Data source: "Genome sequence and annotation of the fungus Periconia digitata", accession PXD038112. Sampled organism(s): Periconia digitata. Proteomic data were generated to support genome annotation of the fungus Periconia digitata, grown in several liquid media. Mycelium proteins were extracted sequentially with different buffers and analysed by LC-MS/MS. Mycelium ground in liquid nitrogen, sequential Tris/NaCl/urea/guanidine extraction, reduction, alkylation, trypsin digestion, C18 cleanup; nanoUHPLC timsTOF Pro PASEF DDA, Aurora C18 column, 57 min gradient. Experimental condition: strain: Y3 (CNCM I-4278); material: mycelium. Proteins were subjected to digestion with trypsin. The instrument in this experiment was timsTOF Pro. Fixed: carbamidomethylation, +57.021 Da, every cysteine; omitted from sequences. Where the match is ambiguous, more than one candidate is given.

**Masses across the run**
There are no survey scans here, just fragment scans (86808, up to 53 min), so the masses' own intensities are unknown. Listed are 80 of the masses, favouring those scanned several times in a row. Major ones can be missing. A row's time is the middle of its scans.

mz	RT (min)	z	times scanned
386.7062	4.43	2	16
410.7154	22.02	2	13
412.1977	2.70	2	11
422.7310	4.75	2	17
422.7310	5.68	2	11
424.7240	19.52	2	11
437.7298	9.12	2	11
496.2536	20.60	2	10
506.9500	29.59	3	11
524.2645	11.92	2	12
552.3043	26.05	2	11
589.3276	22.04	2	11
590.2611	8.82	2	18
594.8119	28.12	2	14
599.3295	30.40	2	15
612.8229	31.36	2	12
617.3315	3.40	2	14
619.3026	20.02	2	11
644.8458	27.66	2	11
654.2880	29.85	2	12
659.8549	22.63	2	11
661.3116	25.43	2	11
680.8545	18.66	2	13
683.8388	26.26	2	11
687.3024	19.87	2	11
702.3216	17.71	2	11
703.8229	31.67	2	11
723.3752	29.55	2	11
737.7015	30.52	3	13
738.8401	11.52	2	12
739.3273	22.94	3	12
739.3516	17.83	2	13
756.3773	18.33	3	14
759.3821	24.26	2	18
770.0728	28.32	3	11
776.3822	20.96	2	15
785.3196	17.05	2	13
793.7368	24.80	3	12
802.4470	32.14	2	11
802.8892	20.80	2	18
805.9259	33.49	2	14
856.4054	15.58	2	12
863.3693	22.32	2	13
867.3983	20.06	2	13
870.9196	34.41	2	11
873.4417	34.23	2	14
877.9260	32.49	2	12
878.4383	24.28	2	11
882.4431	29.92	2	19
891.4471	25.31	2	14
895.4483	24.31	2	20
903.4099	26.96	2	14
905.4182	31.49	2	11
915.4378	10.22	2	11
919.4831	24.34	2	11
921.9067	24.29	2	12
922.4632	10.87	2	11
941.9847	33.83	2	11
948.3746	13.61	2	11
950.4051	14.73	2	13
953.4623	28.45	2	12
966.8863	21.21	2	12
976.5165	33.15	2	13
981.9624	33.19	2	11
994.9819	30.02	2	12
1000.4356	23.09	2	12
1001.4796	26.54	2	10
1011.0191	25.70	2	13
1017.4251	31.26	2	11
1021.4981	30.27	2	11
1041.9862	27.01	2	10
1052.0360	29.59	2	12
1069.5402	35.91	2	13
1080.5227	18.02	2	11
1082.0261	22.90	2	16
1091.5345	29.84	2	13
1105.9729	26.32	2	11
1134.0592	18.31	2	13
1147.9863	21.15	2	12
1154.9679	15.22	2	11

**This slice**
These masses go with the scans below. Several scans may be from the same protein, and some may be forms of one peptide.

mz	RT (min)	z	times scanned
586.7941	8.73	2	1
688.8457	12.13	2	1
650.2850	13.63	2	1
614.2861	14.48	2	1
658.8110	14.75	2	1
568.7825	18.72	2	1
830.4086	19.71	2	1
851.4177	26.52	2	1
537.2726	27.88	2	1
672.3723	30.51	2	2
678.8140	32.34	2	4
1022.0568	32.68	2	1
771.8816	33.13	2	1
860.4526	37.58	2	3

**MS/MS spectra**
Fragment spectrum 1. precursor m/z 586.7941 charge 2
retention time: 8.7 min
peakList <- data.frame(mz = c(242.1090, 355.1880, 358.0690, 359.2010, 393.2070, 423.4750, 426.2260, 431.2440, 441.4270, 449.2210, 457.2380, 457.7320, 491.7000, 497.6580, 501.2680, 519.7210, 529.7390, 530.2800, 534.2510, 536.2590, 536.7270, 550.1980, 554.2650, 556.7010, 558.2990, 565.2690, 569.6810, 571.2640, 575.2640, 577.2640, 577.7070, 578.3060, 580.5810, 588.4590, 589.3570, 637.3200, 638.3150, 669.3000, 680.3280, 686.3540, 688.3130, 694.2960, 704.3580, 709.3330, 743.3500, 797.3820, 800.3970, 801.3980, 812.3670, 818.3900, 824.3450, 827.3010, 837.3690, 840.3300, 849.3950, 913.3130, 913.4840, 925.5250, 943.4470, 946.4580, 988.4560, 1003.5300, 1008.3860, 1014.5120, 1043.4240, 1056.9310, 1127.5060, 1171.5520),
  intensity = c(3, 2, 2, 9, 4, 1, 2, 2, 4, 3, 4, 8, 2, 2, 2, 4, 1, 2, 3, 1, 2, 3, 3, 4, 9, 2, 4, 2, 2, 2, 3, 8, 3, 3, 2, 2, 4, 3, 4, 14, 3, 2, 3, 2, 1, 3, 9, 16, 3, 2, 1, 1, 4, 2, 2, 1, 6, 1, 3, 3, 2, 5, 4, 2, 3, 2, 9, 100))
Annotation: 359.2010 [y3], 501.2680 [y5], 558.2990 [y6], 686.3540 [y7], 800.3970 [y8], 913.4840 [y9], 457.2380 [y9(2+)], 1014.5120 [y10], 743.3500 [b8], 242.1090 [b3-H2O], 797.3820 [b9-NH3]
Top hit: ASTLNQGAAPSR
Match probability: 0.99
Source protein: PH domain-containing protein (PDIGIT_LOCUS12013, A0A9W4UPQ9)

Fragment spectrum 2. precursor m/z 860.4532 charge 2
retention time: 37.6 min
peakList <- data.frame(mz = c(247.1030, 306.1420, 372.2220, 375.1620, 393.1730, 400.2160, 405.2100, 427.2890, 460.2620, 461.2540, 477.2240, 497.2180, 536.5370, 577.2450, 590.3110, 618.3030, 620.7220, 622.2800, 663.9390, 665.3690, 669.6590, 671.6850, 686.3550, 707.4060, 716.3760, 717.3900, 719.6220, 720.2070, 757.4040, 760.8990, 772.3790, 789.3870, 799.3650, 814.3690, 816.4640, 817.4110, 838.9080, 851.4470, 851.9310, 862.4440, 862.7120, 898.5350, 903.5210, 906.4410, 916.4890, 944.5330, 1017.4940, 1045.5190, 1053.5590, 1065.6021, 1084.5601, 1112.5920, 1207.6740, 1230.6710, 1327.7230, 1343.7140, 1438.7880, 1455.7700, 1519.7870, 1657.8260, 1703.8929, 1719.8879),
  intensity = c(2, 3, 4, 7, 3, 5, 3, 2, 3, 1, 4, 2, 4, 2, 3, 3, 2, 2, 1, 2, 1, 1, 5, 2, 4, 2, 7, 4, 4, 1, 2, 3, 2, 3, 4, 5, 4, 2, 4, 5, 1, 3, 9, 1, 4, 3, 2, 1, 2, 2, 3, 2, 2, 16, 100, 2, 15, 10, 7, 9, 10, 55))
Annotation: 477.2240 [y4], 590.3110 [y5], 816.4640 [y7], 903.5210 [y8], 1230.6710 [y11], 1327.7230 [y12], 1455.7700 [y13], 393.1730 [b3], 686.3550 [b6], 1017.4940 [b9], 1438.7880 [y13-NH3], 247.1030 [b2-H2O], 375.1620 [b3-H2O], 799.3650 [b7-H2O], 1112.5920 [b10-H2O], 851.4470 [precursor-H2O(2+)], 851.9310 [precursor-NH3(2+)], 1719.8879 [precursor], 427.2890 [int(SLLL)]
Top hit: YTQPPVMSLLLSDQK
Match probability: 0.99
Source protein: PH domain-containing protein (PDIGIT_LOCUS12013, A0A9W4UPQ9)

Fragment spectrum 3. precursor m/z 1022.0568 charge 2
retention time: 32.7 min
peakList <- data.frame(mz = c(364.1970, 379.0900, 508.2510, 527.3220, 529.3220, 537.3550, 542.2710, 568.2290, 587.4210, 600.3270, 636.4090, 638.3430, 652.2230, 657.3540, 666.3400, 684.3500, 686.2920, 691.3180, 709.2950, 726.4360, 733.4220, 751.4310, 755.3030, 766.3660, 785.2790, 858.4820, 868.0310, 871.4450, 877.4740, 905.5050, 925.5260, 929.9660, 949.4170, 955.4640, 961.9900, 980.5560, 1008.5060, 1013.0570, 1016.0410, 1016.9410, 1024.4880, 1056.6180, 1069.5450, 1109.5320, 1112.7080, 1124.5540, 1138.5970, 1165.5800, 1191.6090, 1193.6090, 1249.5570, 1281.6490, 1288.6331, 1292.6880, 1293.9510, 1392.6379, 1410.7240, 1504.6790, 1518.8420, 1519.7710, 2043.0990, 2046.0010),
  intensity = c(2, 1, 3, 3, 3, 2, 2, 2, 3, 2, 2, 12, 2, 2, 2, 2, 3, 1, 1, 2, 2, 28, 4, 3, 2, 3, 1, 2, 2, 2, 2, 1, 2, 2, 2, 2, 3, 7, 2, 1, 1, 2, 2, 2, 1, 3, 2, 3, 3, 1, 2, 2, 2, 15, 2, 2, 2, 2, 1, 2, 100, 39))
Annotation: 527.3220 [y5], 1138.5970 [y11], 1292.6880 [y13], 1518.8420 [y15], 638.3430 [b7], 751.4310 [b8], 905.5050 [b10], 1191.6090 [b13], 877.4740 [y18-H2O(2+)], 733.4220 [b8-H2O], 1013.0570 [precursor-H2O(2+)], 2043.0990 [precursor]
Top hit: VDGGPVLIPGTNAPVEPPSVK
Match probability: 0.65
Alternatives: something unlisted, probability 0.35
Source protein: PH domain-containing protein (PDIGIT_LOCUS12013, A0A9W4UPQ9), if the peptide is right

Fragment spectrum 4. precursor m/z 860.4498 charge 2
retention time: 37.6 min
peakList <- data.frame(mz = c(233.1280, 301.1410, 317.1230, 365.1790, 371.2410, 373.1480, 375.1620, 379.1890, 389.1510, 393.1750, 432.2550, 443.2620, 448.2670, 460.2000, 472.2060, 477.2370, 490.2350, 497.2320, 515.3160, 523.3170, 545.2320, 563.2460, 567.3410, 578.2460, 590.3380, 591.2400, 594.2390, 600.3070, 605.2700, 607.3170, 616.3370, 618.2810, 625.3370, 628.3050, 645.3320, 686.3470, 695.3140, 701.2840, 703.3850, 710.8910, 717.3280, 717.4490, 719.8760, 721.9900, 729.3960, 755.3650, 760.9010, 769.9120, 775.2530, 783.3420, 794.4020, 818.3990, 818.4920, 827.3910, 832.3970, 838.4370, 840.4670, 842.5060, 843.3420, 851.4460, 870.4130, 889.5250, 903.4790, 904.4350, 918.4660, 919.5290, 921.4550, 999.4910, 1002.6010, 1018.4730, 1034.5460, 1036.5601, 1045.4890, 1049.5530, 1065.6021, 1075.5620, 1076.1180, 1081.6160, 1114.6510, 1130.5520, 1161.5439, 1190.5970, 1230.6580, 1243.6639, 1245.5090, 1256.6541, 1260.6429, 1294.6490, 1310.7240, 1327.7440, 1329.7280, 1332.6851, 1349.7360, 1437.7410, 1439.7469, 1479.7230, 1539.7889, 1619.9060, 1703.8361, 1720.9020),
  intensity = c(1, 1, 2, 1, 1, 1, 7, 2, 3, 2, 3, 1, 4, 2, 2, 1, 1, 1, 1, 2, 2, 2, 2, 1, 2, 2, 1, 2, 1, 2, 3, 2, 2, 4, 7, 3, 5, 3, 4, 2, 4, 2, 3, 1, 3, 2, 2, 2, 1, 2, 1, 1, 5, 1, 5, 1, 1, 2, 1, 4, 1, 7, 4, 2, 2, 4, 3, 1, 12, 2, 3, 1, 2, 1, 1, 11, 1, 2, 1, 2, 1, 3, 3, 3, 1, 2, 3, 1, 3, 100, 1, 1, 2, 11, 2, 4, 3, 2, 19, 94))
Same neutral mass and time as scan 2, whose b3, b6, y11 and y12 are here too. So it is probably the same peptide, though this scan can't settle it alone.
Annotation: no ion series assigned
Top hit: unidentified

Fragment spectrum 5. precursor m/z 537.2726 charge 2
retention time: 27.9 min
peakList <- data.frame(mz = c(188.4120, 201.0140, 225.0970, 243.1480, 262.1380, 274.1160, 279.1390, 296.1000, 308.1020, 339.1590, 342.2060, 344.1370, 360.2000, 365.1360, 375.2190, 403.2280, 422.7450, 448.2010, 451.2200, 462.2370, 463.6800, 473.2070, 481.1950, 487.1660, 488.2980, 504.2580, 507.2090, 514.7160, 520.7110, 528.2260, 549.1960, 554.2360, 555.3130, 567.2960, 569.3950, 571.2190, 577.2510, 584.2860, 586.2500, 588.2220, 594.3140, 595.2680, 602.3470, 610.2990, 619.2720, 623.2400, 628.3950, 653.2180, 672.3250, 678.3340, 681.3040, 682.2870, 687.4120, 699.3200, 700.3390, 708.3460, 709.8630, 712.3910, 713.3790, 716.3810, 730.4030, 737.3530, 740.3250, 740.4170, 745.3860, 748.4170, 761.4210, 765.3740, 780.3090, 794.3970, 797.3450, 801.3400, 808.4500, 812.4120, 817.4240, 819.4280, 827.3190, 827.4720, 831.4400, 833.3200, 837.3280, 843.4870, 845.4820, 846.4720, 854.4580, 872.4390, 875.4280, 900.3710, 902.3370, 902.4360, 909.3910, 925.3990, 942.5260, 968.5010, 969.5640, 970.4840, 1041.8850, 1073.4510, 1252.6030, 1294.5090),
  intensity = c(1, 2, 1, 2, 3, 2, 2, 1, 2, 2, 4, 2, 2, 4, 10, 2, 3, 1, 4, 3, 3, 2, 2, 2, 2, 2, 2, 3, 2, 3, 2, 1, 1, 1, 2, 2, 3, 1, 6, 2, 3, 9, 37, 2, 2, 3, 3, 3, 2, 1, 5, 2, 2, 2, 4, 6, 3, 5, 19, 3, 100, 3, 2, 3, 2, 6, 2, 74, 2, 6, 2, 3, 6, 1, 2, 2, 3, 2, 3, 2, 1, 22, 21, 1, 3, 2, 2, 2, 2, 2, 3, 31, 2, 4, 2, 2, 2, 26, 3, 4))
Annotation: 262.1380 [y2], 375.2190 [y3], 488.2980 [y4], 602.3470 [y5], 730.4030 [y6], 843.4870 [y7], 344.1370 [b3], 586.2500 [b5], 699.3200 [b6], 812.4120 [b7], 712.3910 [y6-H2O], 713.3790 [y6-NH3], 681.3040 [b6-H2O], 794.3970 [b7-H2O]
Top hit: DDIQNLIDK
Match probability: 0.99
Source protein: PH domain-containing protein (PDIGIT_LOCUS12013, A0A9W4UPQ9)

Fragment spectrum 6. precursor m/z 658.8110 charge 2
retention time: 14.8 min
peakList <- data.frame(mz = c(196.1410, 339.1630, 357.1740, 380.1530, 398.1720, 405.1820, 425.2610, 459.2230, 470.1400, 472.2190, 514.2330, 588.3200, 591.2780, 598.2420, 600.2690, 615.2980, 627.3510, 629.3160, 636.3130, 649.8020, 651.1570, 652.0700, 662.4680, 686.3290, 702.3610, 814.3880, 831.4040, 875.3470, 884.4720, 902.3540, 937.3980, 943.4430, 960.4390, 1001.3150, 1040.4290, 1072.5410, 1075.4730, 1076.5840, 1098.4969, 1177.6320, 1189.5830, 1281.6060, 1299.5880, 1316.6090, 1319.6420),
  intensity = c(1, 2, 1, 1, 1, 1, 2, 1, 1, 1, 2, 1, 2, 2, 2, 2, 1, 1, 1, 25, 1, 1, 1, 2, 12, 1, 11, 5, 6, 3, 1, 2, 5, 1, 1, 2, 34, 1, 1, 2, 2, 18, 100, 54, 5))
Annotation: 425.2610 [y3], 588.3200 [y4], 702.3610 [y5], 831.4040 [y6], 960.4390 [y7], 1075.4730 [y8], 357.1740 [b3], 339.1630 [b3-H2O], 649.8020 [precursor-H2O(2+)], 1316.6090 [precursor]
Top hit: QIDEENYLHR
Match probability: 0.99
Source protein: PH domain-containing protein (PDIGIT_LOCUS12013, A0A9W4UPQ9)

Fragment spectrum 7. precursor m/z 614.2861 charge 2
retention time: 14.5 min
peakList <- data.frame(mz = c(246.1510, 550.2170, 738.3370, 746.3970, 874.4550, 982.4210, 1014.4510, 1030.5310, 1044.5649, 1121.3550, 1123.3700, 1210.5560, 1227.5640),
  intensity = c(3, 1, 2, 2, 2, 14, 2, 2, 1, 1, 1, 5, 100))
Annotation: 738.3370 [y6], 1014.4510 [y8], 982.4210 [b8]
Top hit: GRFEETFDAR
Match probability: 0.90
Source protein: PH domain-containing protein (PDIGIT_LOCUS12013, A0A9W4UPQ9)

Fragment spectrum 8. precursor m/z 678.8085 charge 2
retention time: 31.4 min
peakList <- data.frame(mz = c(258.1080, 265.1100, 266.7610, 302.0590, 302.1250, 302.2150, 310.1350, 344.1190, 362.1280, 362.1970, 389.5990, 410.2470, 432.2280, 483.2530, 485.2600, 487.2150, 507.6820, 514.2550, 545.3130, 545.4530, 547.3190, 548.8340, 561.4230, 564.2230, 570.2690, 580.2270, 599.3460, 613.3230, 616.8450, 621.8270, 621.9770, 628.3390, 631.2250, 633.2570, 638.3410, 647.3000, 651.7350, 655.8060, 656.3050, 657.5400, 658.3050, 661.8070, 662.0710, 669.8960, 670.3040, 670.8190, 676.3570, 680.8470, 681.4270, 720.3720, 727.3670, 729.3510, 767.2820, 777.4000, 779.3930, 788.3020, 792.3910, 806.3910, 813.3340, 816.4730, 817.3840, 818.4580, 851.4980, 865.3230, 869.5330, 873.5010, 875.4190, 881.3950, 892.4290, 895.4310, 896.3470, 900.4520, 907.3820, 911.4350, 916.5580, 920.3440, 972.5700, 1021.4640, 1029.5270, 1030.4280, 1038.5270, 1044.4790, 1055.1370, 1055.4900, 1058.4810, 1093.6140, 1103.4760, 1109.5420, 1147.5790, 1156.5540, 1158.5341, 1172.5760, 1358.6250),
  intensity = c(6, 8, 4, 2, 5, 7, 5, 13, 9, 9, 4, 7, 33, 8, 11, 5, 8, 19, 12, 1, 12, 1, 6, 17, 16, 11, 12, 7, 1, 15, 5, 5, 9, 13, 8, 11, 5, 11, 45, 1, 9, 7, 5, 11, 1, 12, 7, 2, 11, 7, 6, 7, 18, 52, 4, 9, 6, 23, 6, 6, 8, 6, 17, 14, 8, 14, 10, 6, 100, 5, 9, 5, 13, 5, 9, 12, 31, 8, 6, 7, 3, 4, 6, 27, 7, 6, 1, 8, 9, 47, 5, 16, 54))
Annotation: 432.2280 [y3], 545.3130 [y4], 676.3570 [y5], 777.4000 [y6], 892.4290 [y7], 1055.4900 [y8], 1156.5540 [y9], 580.2270 [b5], 875.4190 [y7-NH3], 570.2690 [y9-NH3(2+)], 907.3820 [b8-H2O], 670.3040 [precursor-NH3(2+)]
Top hit: AETYDTMLAWR
Match probability: 0.99
Source protein: PH domain-containing protein (PDIGIT_LOCUS12013, A0A9W4UPQ9)

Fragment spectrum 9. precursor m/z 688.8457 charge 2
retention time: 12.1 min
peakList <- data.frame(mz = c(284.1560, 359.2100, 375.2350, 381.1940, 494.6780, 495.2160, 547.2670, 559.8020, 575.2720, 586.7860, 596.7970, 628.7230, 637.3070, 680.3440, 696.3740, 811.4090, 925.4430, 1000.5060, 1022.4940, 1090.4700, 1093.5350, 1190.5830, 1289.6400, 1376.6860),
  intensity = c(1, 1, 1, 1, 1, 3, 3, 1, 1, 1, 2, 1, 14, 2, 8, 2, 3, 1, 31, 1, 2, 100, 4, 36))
Annotation: 375.2350 [y3], 696.3740 [y6], 811.4090 [y7], 925.4430 [y8], 1022.4940 [y9], 1093.5350 [y10], 547.2670 [y10(2+)], 1190.5830 [y11], 1289.6400 [y12], 284.1560 [b3], 586.7860 [y11-H2O(2+)], 680.3440 [precursor-NH3(2+)], 1376.6860 [precursor], 495.2160 [int(PAPND)]
Top hit: SVPAPNDPSHLSR
Match probability: 0.99
Source protein: PH domain-containing protein (PDIGIT_LOCUS12013, A0A9W4UPQ9)

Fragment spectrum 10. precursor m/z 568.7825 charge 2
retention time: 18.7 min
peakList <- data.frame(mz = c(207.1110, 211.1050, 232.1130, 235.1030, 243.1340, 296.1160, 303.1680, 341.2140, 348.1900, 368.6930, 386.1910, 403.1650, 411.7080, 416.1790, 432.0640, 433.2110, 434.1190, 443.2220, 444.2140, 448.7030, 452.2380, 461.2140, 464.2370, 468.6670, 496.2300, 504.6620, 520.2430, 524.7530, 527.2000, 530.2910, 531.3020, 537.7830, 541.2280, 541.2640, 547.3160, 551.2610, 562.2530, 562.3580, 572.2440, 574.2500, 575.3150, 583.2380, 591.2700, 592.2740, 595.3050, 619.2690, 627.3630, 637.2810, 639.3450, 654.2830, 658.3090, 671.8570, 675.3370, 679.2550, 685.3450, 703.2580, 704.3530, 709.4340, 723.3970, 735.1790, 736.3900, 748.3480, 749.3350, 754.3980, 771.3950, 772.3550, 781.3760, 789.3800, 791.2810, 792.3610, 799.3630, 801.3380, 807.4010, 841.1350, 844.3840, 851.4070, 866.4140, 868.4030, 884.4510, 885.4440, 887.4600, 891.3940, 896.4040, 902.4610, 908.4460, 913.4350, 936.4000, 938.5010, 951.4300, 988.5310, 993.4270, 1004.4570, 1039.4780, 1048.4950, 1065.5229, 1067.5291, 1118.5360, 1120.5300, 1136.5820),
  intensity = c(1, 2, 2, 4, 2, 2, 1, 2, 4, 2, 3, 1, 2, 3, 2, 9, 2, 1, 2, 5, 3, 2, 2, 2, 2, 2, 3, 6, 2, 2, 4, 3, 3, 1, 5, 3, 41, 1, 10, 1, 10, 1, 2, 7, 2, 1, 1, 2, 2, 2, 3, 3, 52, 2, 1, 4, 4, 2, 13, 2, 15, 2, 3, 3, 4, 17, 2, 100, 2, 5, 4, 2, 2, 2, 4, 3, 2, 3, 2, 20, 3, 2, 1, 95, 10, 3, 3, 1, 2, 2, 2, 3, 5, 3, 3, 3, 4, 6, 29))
Annotation: 433.2110 [y4], 562.2530 [y5], 675.3370 [y6], 789.3800 [y7], 902.4610 [y8], 1065.5229 [y9], 235.1030 [b2], 348.1900 [b3], 575.3150 [b5], 704.3530 [b6], 658.3090 [y6-NH3], 772.3550 [y7-NH3], 386.1910 [y7-H2O(2+)], 884.4510 [y8-H2O], 443.2220 [y8-NH3(2+)], 1048.4950 [y9-NH3], 524.7530 [y9-NH3(2+)], 207.1110 [a2], 547.3160 [a5], 243.1340 [int(LE)], 341.2140 [int(LNL)]
Top hit: AYLNLENSGR
Match probability: 0.99
Source protein: PH domain-containing protein (PDIGIT_LOCUS12013, A0A9W4UPQ9)

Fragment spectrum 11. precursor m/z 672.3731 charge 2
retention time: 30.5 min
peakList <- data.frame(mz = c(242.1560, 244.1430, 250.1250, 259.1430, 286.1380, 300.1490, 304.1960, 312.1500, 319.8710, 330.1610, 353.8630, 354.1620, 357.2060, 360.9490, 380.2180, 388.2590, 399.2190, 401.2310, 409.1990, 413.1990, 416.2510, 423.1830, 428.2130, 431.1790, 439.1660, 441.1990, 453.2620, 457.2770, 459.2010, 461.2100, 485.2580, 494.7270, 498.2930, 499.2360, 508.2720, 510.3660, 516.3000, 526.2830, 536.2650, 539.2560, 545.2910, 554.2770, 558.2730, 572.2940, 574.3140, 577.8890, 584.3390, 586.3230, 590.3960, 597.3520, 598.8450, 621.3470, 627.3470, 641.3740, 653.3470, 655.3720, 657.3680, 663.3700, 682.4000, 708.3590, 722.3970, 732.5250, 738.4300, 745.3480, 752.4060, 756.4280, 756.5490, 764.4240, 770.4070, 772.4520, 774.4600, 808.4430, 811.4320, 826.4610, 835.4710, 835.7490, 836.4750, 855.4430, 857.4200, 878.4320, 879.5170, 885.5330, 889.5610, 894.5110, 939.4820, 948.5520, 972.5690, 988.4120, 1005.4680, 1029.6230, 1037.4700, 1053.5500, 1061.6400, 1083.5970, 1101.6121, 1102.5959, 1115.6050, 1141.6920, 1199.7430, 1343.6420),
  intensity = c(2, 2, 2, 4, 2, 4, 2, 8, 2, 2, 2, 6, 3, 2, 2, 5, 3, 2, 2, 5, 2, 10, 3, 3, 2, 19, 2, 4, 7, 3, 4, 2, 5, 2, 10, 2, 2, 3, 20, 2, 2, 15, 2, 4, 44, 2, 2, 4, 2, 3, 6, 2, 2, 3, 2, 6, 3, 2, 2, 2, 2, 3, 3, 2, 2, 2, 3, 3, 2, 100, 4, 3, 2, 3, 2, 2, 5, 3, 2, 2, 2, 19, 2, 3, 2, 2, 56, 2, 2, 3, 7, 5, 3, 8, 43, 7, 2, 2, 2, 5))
Annotation: 388.2590 [y3], 574.3140 [y5], 772.4520 [y7], 885.5330 [y8], 972.5690 [y9], 1101.6121 [y10], 459.2010 [b4], 572.2940 [b5], 655.3720 [y6-H2O], 1083.5970 [y10-H2O], 598.8450 [y11-H2O(2+)], 354.1620 [b3-H2O], 441.1990 [b4-H2O], 554.2770 [b5-H2O], 653.3470 [b6-H2O], 752.4060 [b7-H2O], 663.3700 [precursor-H2O(2+)], 286.1380 [int(VGE)], 399.2190 [int(VGEI)], 428.2130 [int(GEIQ)]
Top hit: ELESIVVGEIQK
Match probability: 0.99
Source protein: PH domain-containing protein (PDIGIT_LOCUS12013, A0A9W4UPQ9)

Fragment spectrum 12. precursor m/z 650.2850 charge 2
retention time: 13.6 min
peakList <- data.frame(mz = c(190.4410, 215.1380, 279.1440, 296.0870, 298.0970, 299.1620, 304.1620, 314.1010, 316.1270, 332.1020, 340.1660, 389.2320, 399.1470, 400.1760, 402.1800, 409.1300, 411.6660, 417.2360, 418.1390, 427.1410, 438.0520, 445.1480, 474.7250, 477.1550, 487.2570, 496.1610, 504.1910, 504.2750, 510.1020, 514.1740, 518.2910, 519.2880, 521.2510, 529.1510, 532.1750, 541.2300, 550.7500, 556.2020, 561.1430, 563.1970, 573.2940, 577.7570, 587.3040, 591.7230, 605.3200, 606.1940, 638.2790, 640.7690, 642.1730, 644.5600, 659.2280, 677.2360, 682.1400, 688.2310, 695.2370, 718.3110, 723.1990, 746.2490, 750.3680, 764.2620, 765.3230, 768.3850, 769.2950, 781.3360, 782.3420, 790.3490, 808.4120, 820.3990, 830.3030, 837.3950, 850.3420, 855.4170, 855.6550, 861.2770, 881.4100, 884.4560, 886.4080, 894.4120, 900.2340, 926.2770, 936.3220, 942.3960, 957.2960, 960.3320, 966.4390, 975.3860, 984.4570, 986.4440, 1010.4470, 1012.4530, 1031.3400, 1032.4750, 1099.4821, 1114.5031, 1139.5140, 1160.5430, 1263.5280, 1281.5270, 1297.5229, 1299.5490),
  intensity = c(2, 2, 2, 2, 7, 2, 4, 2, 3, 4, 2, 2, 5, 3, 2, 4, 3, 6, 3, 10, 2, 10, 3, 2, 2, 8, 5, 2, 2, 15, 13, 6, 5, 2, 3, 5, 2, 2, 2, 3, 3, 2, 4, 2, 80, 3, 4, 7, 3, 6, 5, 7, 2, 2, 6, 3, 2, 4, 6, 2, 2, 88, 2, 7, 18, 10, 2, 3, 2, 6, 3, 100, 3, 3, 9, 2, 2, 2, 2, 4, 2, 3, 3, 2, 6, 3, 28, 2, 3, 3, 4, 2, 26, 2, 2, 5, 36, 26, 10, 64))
Annotation: 304.1620 [y2], 518.2910 [y4], 605.3200 [y5], 768.3850 [y6], 855.4170 [y7], 984.4570 [y8], 1099.4821 [y9], 750.3680 [y6-H2O], 966.4390 [y8-H2O], 427.1410 [b4-H2O], 514.1740 [b5-H2O], 677.2360 [b6-H2O], 764.2620 [b7-H2O], 215.1380 [int(TI)]
Top hit: EADESYSTIER
Match probability: 0.99
Source protein: PH domain-containing protein (PDIGIT_LOCUS12013, A0A9W4UPQ9)

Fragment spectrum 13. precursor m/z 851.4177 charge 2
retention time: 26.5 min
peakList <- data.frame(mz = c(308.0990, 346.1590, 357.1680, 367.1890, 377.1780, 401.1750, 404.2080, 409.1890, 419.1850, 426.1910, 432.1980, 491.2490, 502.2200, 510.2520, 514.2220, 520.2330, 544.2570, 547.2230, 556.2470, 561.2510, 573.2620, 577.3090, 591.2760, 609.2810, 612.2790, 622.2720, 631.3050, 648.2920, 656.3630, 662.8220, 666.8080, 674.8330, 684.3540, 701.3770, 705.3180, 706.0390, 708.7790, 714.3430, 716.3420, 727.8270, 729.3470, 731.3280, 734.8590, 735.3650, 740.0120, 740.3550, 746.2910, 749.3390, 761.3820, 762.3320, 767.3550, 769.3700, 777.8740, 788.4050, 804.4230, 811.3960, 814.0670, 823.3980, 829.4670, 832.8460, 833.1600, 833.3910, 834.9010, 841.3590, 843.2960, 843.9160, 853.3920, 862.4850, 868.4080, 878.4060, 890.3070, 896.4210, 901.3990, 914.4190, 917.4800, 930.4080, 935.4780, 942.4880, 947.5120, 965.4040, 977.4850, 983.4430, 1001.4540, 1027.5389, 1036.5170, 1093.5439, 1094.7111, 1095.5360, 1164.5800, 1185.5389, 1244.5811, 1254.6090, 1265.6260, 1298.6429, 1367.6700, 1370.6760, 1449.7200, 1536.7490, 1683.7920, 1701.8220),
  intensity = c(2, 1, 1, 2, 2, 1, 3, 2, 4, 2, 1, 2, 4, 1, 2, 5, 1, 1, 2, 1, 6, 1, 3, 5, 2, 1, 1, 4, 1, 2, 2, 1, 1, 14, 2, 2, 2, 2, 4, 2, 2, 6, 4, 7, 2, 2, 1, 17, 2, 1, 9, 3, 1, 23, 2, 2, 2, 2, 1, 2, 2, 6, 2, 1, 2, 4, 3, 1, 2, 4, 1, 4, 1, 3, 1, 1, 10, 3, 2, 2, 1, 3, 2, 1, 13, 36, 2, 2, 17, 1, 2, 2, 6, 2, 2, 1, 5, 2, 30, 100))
Annotation: 404.2080 [y4], 701.3770 [y7], 788.4050 [y8], 935.4780 [y9], 1036.5170 [y10], 1093.5439 [y11], 1164.5800 [y12], 1265.6260 [y13], 777.8740 [y16(2+)], 609.2810 [b6], 767.3550 [b8], 914.4190 [b9], 1001.4540 [b10], 1185.5389 [b12], 1298.6429 [b13], 684.3540 [y7-NH3], 917.4800 [y9-H2O], 510.2520 [y10-NH3(2+)], 674.8330 [y14-H2O(2+)], 1449.7200 [y15-H2O], 1536.7490 [y16-H2O], 769.3700 [y16-NH3(2+)], 419.1850 [b4-H2O], 520.2330 [b5-H2O], 591.2760 [b6-H2O], 648.2920 [b7-H2O], 749.3390 [b8-H2O], 896.4210 [b9-H2O], 983.4430 [b10-H2O], 1701.8220 [precursor], 377.1780 [int(AGTF)]
Top hit: FSTTTAGTFSPSIAGEK
Match probability: 0.99
Source protein: PH domain-containing protein (PDIGIT_LOCUS12013, A0A9W4UPQ9)

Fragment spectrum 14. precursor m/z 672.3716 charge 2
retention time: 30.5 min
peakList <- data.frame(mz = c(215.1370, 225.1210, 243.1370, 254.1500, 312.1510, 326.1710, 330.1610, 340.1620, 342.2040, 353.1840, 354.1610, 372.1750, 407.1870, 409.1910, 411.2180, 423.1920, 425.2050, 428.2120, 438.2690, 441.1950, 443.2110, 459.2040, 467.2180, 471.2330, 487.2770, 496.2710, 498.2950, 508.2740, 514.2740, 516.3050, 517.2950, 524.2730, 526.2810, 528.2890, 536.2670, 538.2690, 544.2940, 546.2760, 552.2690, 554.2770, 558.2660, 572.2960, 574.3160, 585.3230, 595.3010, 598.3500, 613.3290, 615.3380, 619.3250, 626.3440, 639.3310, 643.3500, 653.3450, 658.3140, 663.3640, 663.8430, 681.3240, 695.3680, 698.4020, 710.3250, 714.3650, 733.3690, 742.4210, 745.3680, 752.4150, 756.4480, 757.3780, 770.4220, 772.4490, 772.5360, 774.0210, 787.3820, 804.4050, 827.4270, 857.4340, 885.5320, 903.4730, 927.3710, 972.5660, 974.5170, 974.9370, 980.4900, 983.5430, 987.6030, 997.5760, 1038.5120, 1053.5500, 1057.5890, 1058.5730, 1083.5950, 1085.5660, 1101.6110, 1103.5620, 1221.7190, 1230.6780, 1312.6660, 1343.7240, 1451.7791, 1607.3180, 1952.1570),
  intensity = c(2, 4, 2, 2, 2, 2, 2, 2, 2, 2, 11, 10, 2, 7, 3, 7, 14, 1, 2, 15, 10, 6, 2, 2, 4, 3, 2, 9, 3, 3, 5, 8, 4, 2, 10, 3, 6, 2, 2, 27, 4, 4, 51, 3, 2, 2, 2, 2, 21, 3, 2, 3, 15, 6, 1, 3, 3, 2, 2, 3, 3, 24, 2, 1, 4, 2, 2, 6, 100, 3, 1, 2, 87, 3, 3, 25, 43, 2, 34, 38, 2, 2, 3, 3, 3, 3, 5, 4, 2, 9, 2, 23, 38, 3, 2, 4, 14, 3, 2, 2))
Same precursor as scan 11 and at about the same time. Recurring here: that scan's b4, b5, y5, y7, y8, y9 and y10.
Annotation: 517.2950 [y4], 574.3160 [y5], 772.4490 [y7], 885.5320 [y8], 972.5660 [y9], 1101.6110 [y10], 243.1370 [b2], 372.1750 [b3], 459.2040 [b4], 572.2960 [b5], 770.4220 [b7], 1083.5950 [y10-H2O], 225.1210 [b2-H2O], 354.1610 [b3-H2O], 441.1950 [b4-H2O], 554.2770 [b5-H2O], 653.3450 [b6-H2O], 752.4150 [b7-H2O], 215.1370 [a2], 544.2940 [a5], 663.3640 [precursor-H2O(2+)], 312.1510 [int(LES-H2O)], 330.1610 [int(LES)], 428.2120 [int(GEIQ)]
Top hit: ELESIVVGEIQK
Match probability: 0.99
Source protein: PH domain-containing protein (PDIGIT_LOCUS12013, A0A9W4UPQ9)
Probably mixed in: ELEAVANPIMMK (2+), giving 409.1910 [y3], 443.2110 [b4], 619.3250 [y5], 733.3690 [y6], 804.4050 [y7], 903.4730 [y8], 974.5170 [y9]

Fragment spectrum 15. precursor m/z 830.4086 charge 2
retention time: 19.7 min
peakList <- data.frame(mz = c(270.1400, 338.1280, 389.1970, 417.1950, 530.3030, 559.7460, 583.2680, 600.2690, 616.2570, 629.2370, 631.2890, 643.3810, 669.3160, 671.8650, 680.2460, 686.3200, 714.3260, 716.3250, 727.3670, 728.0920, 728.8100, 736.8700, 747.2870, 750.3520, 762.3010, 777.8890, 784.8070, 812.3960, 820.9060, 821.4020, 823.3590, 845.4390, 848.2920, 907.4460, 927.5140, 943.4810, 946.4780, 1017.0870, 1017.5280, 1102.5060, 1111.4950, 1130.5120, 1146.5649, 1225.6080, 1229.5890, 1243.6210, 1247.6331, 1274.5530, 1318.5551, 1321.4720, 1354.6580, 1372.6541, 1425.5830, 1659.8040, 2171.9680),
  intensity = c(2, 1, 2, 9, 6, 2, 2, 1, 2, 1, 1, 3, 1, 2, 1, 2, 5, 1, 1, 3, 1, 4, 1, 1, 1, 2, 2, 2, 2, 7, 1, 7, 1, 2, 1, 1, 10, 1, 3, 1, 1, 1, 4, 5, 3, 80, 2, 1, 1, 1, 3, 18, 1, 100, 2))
Annotation: 530.3030 [y4], 643.3810 [y5], 845.4390 [y7], 946.4780 [y8], 1017.5280 [y9], 1146.5649 [y10], 1243.6210 [y11], 1372.6541 [y12], 417.1950 [b4], 714.3260 [b7], 1130.5120 [b11], 1229.5890 [b12], 1225.6080 [y11-H2O], 1354.6580 [y12-H2O], 727.3670 [y13-H2O(2+)], 777.8890 [y14-H2O(2+)], 270.1400 [b3-H2O], 389.1970 [a4], 821.4020 [precursor-H2O(2+)], 1659.8040 [precursor]
Top hit: STVEPEATDSIVQQR
Match probability: 0.99
Source protein: Uncharacterized protein (PDIGIT_LOCUS14016, A0A9W4UR73)

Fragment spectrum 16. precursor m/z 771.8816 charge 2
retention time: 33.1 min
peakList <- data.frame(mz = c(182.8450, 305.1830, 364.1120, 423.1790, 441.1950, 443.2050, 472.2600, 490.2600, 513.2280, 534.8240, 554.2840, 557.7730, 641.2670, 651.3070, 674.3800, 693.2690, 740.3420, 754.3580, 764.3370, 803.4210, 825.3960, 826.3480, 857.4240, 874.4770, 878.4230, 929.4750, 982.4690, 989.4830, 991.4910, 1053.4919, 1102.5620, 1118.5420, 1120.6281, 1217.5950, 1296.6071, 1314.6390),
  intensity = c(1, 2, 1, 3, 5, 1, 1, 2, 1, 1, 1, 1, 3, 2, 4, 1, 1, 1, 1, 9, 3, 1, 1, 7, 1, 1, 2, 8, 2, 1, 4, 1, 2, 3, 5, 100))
Annotation: 305.1830 [y3], 490.2600 [y5], 674.3800 [y7], 803.4210 [y8], 989.4830 [y10], 1102.5620 [y11], 1217.5950 [y12], 1314.6390 [y13], 441.1950 [b4], 554.2840 [b5], 740.3420 [b7], 982.4690 [b9], 857.4240 [y9-NH3]
Top hit: DLPDLDAELAANSAK
Match probability: 0.99
Source protein: Uncharacterized protein (PDIGIT_LOCUS14016, A0A9W4UR73)

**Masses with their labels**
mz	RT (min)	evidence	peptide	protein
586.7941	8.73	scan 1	ASTLNQGAAPSR	PH domain-containing protein (A0A9W4UPQ9)
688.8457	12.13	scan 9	SVPAPNDPSHLSR	PH domain-containing protein (A0A9W4UPQ9)
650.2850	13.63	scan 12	EADESYSTIER	PH domain-containing protein (A0A9W4UPQ9)
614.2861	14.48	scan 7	GRFEETFDAR	PH domain-containing protein (A0A9W4UPQ9)
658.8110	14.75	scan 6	QIDEENYLHR	PH domain-containing protein (A0A9W4UPQ9)
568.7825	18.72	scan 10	AYLNLENSGR	PH domain-containing protein (A0A9W4UPQ9)
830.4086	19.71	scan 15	STVEPEATDSIVQQR	Uncharacterized protein (A0A9W4UR73)
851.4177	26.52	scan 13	FSTTTAGTFSPSIAGEK	PH domain-containing protein (A0A9W4UPQ9)
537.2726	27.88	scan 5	DDIQNLIDK	PH domain-containing protein (A0A9W4UPQ9)
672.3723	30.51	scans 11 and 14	ELESIVVGEIQK	PH domain-containing protein (A0A9W4UPQ9)
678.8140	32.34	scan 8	AETYDTMLAWR	PH domain-containing protein (A0A9W4UPQ9)
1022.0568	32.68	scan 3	VDGGPVLIPGTNAPVEPPSVK (uncertain)	PH domain-containing protein (A0A9W4UPQ9), if the peptide is right
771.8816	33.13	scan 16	DLPDLDAELAANSAK	Uncharacterized protein (A0A9W4UR73)
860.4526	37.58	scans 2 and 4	YTQPPVMSLLLSDQK	PH domain-containing protein (A0A9W4UPQ9)

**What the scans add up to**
- Scans 1, 2, 5, 6, 7, 8, 9, 10, 11, 12, 13 and 14: 11 peptides of PH domain-containing protein (PDIGIT_LOCUS12013, A0A9W4UPQ9). These scans cover residues 11-23, 62-71, 91-102, 324-355, 367-377, 464-478, 512-531 and 843-859 of its 906 residues. Scan 3 may belong here too.
- Scans 15 and 16: 2 peptides of Uncharacterized protein (PDIGIT_LOCUS14016, A0A9W4UR73). These scans cover residues 223-237 and 680-694 of its 1161 residues.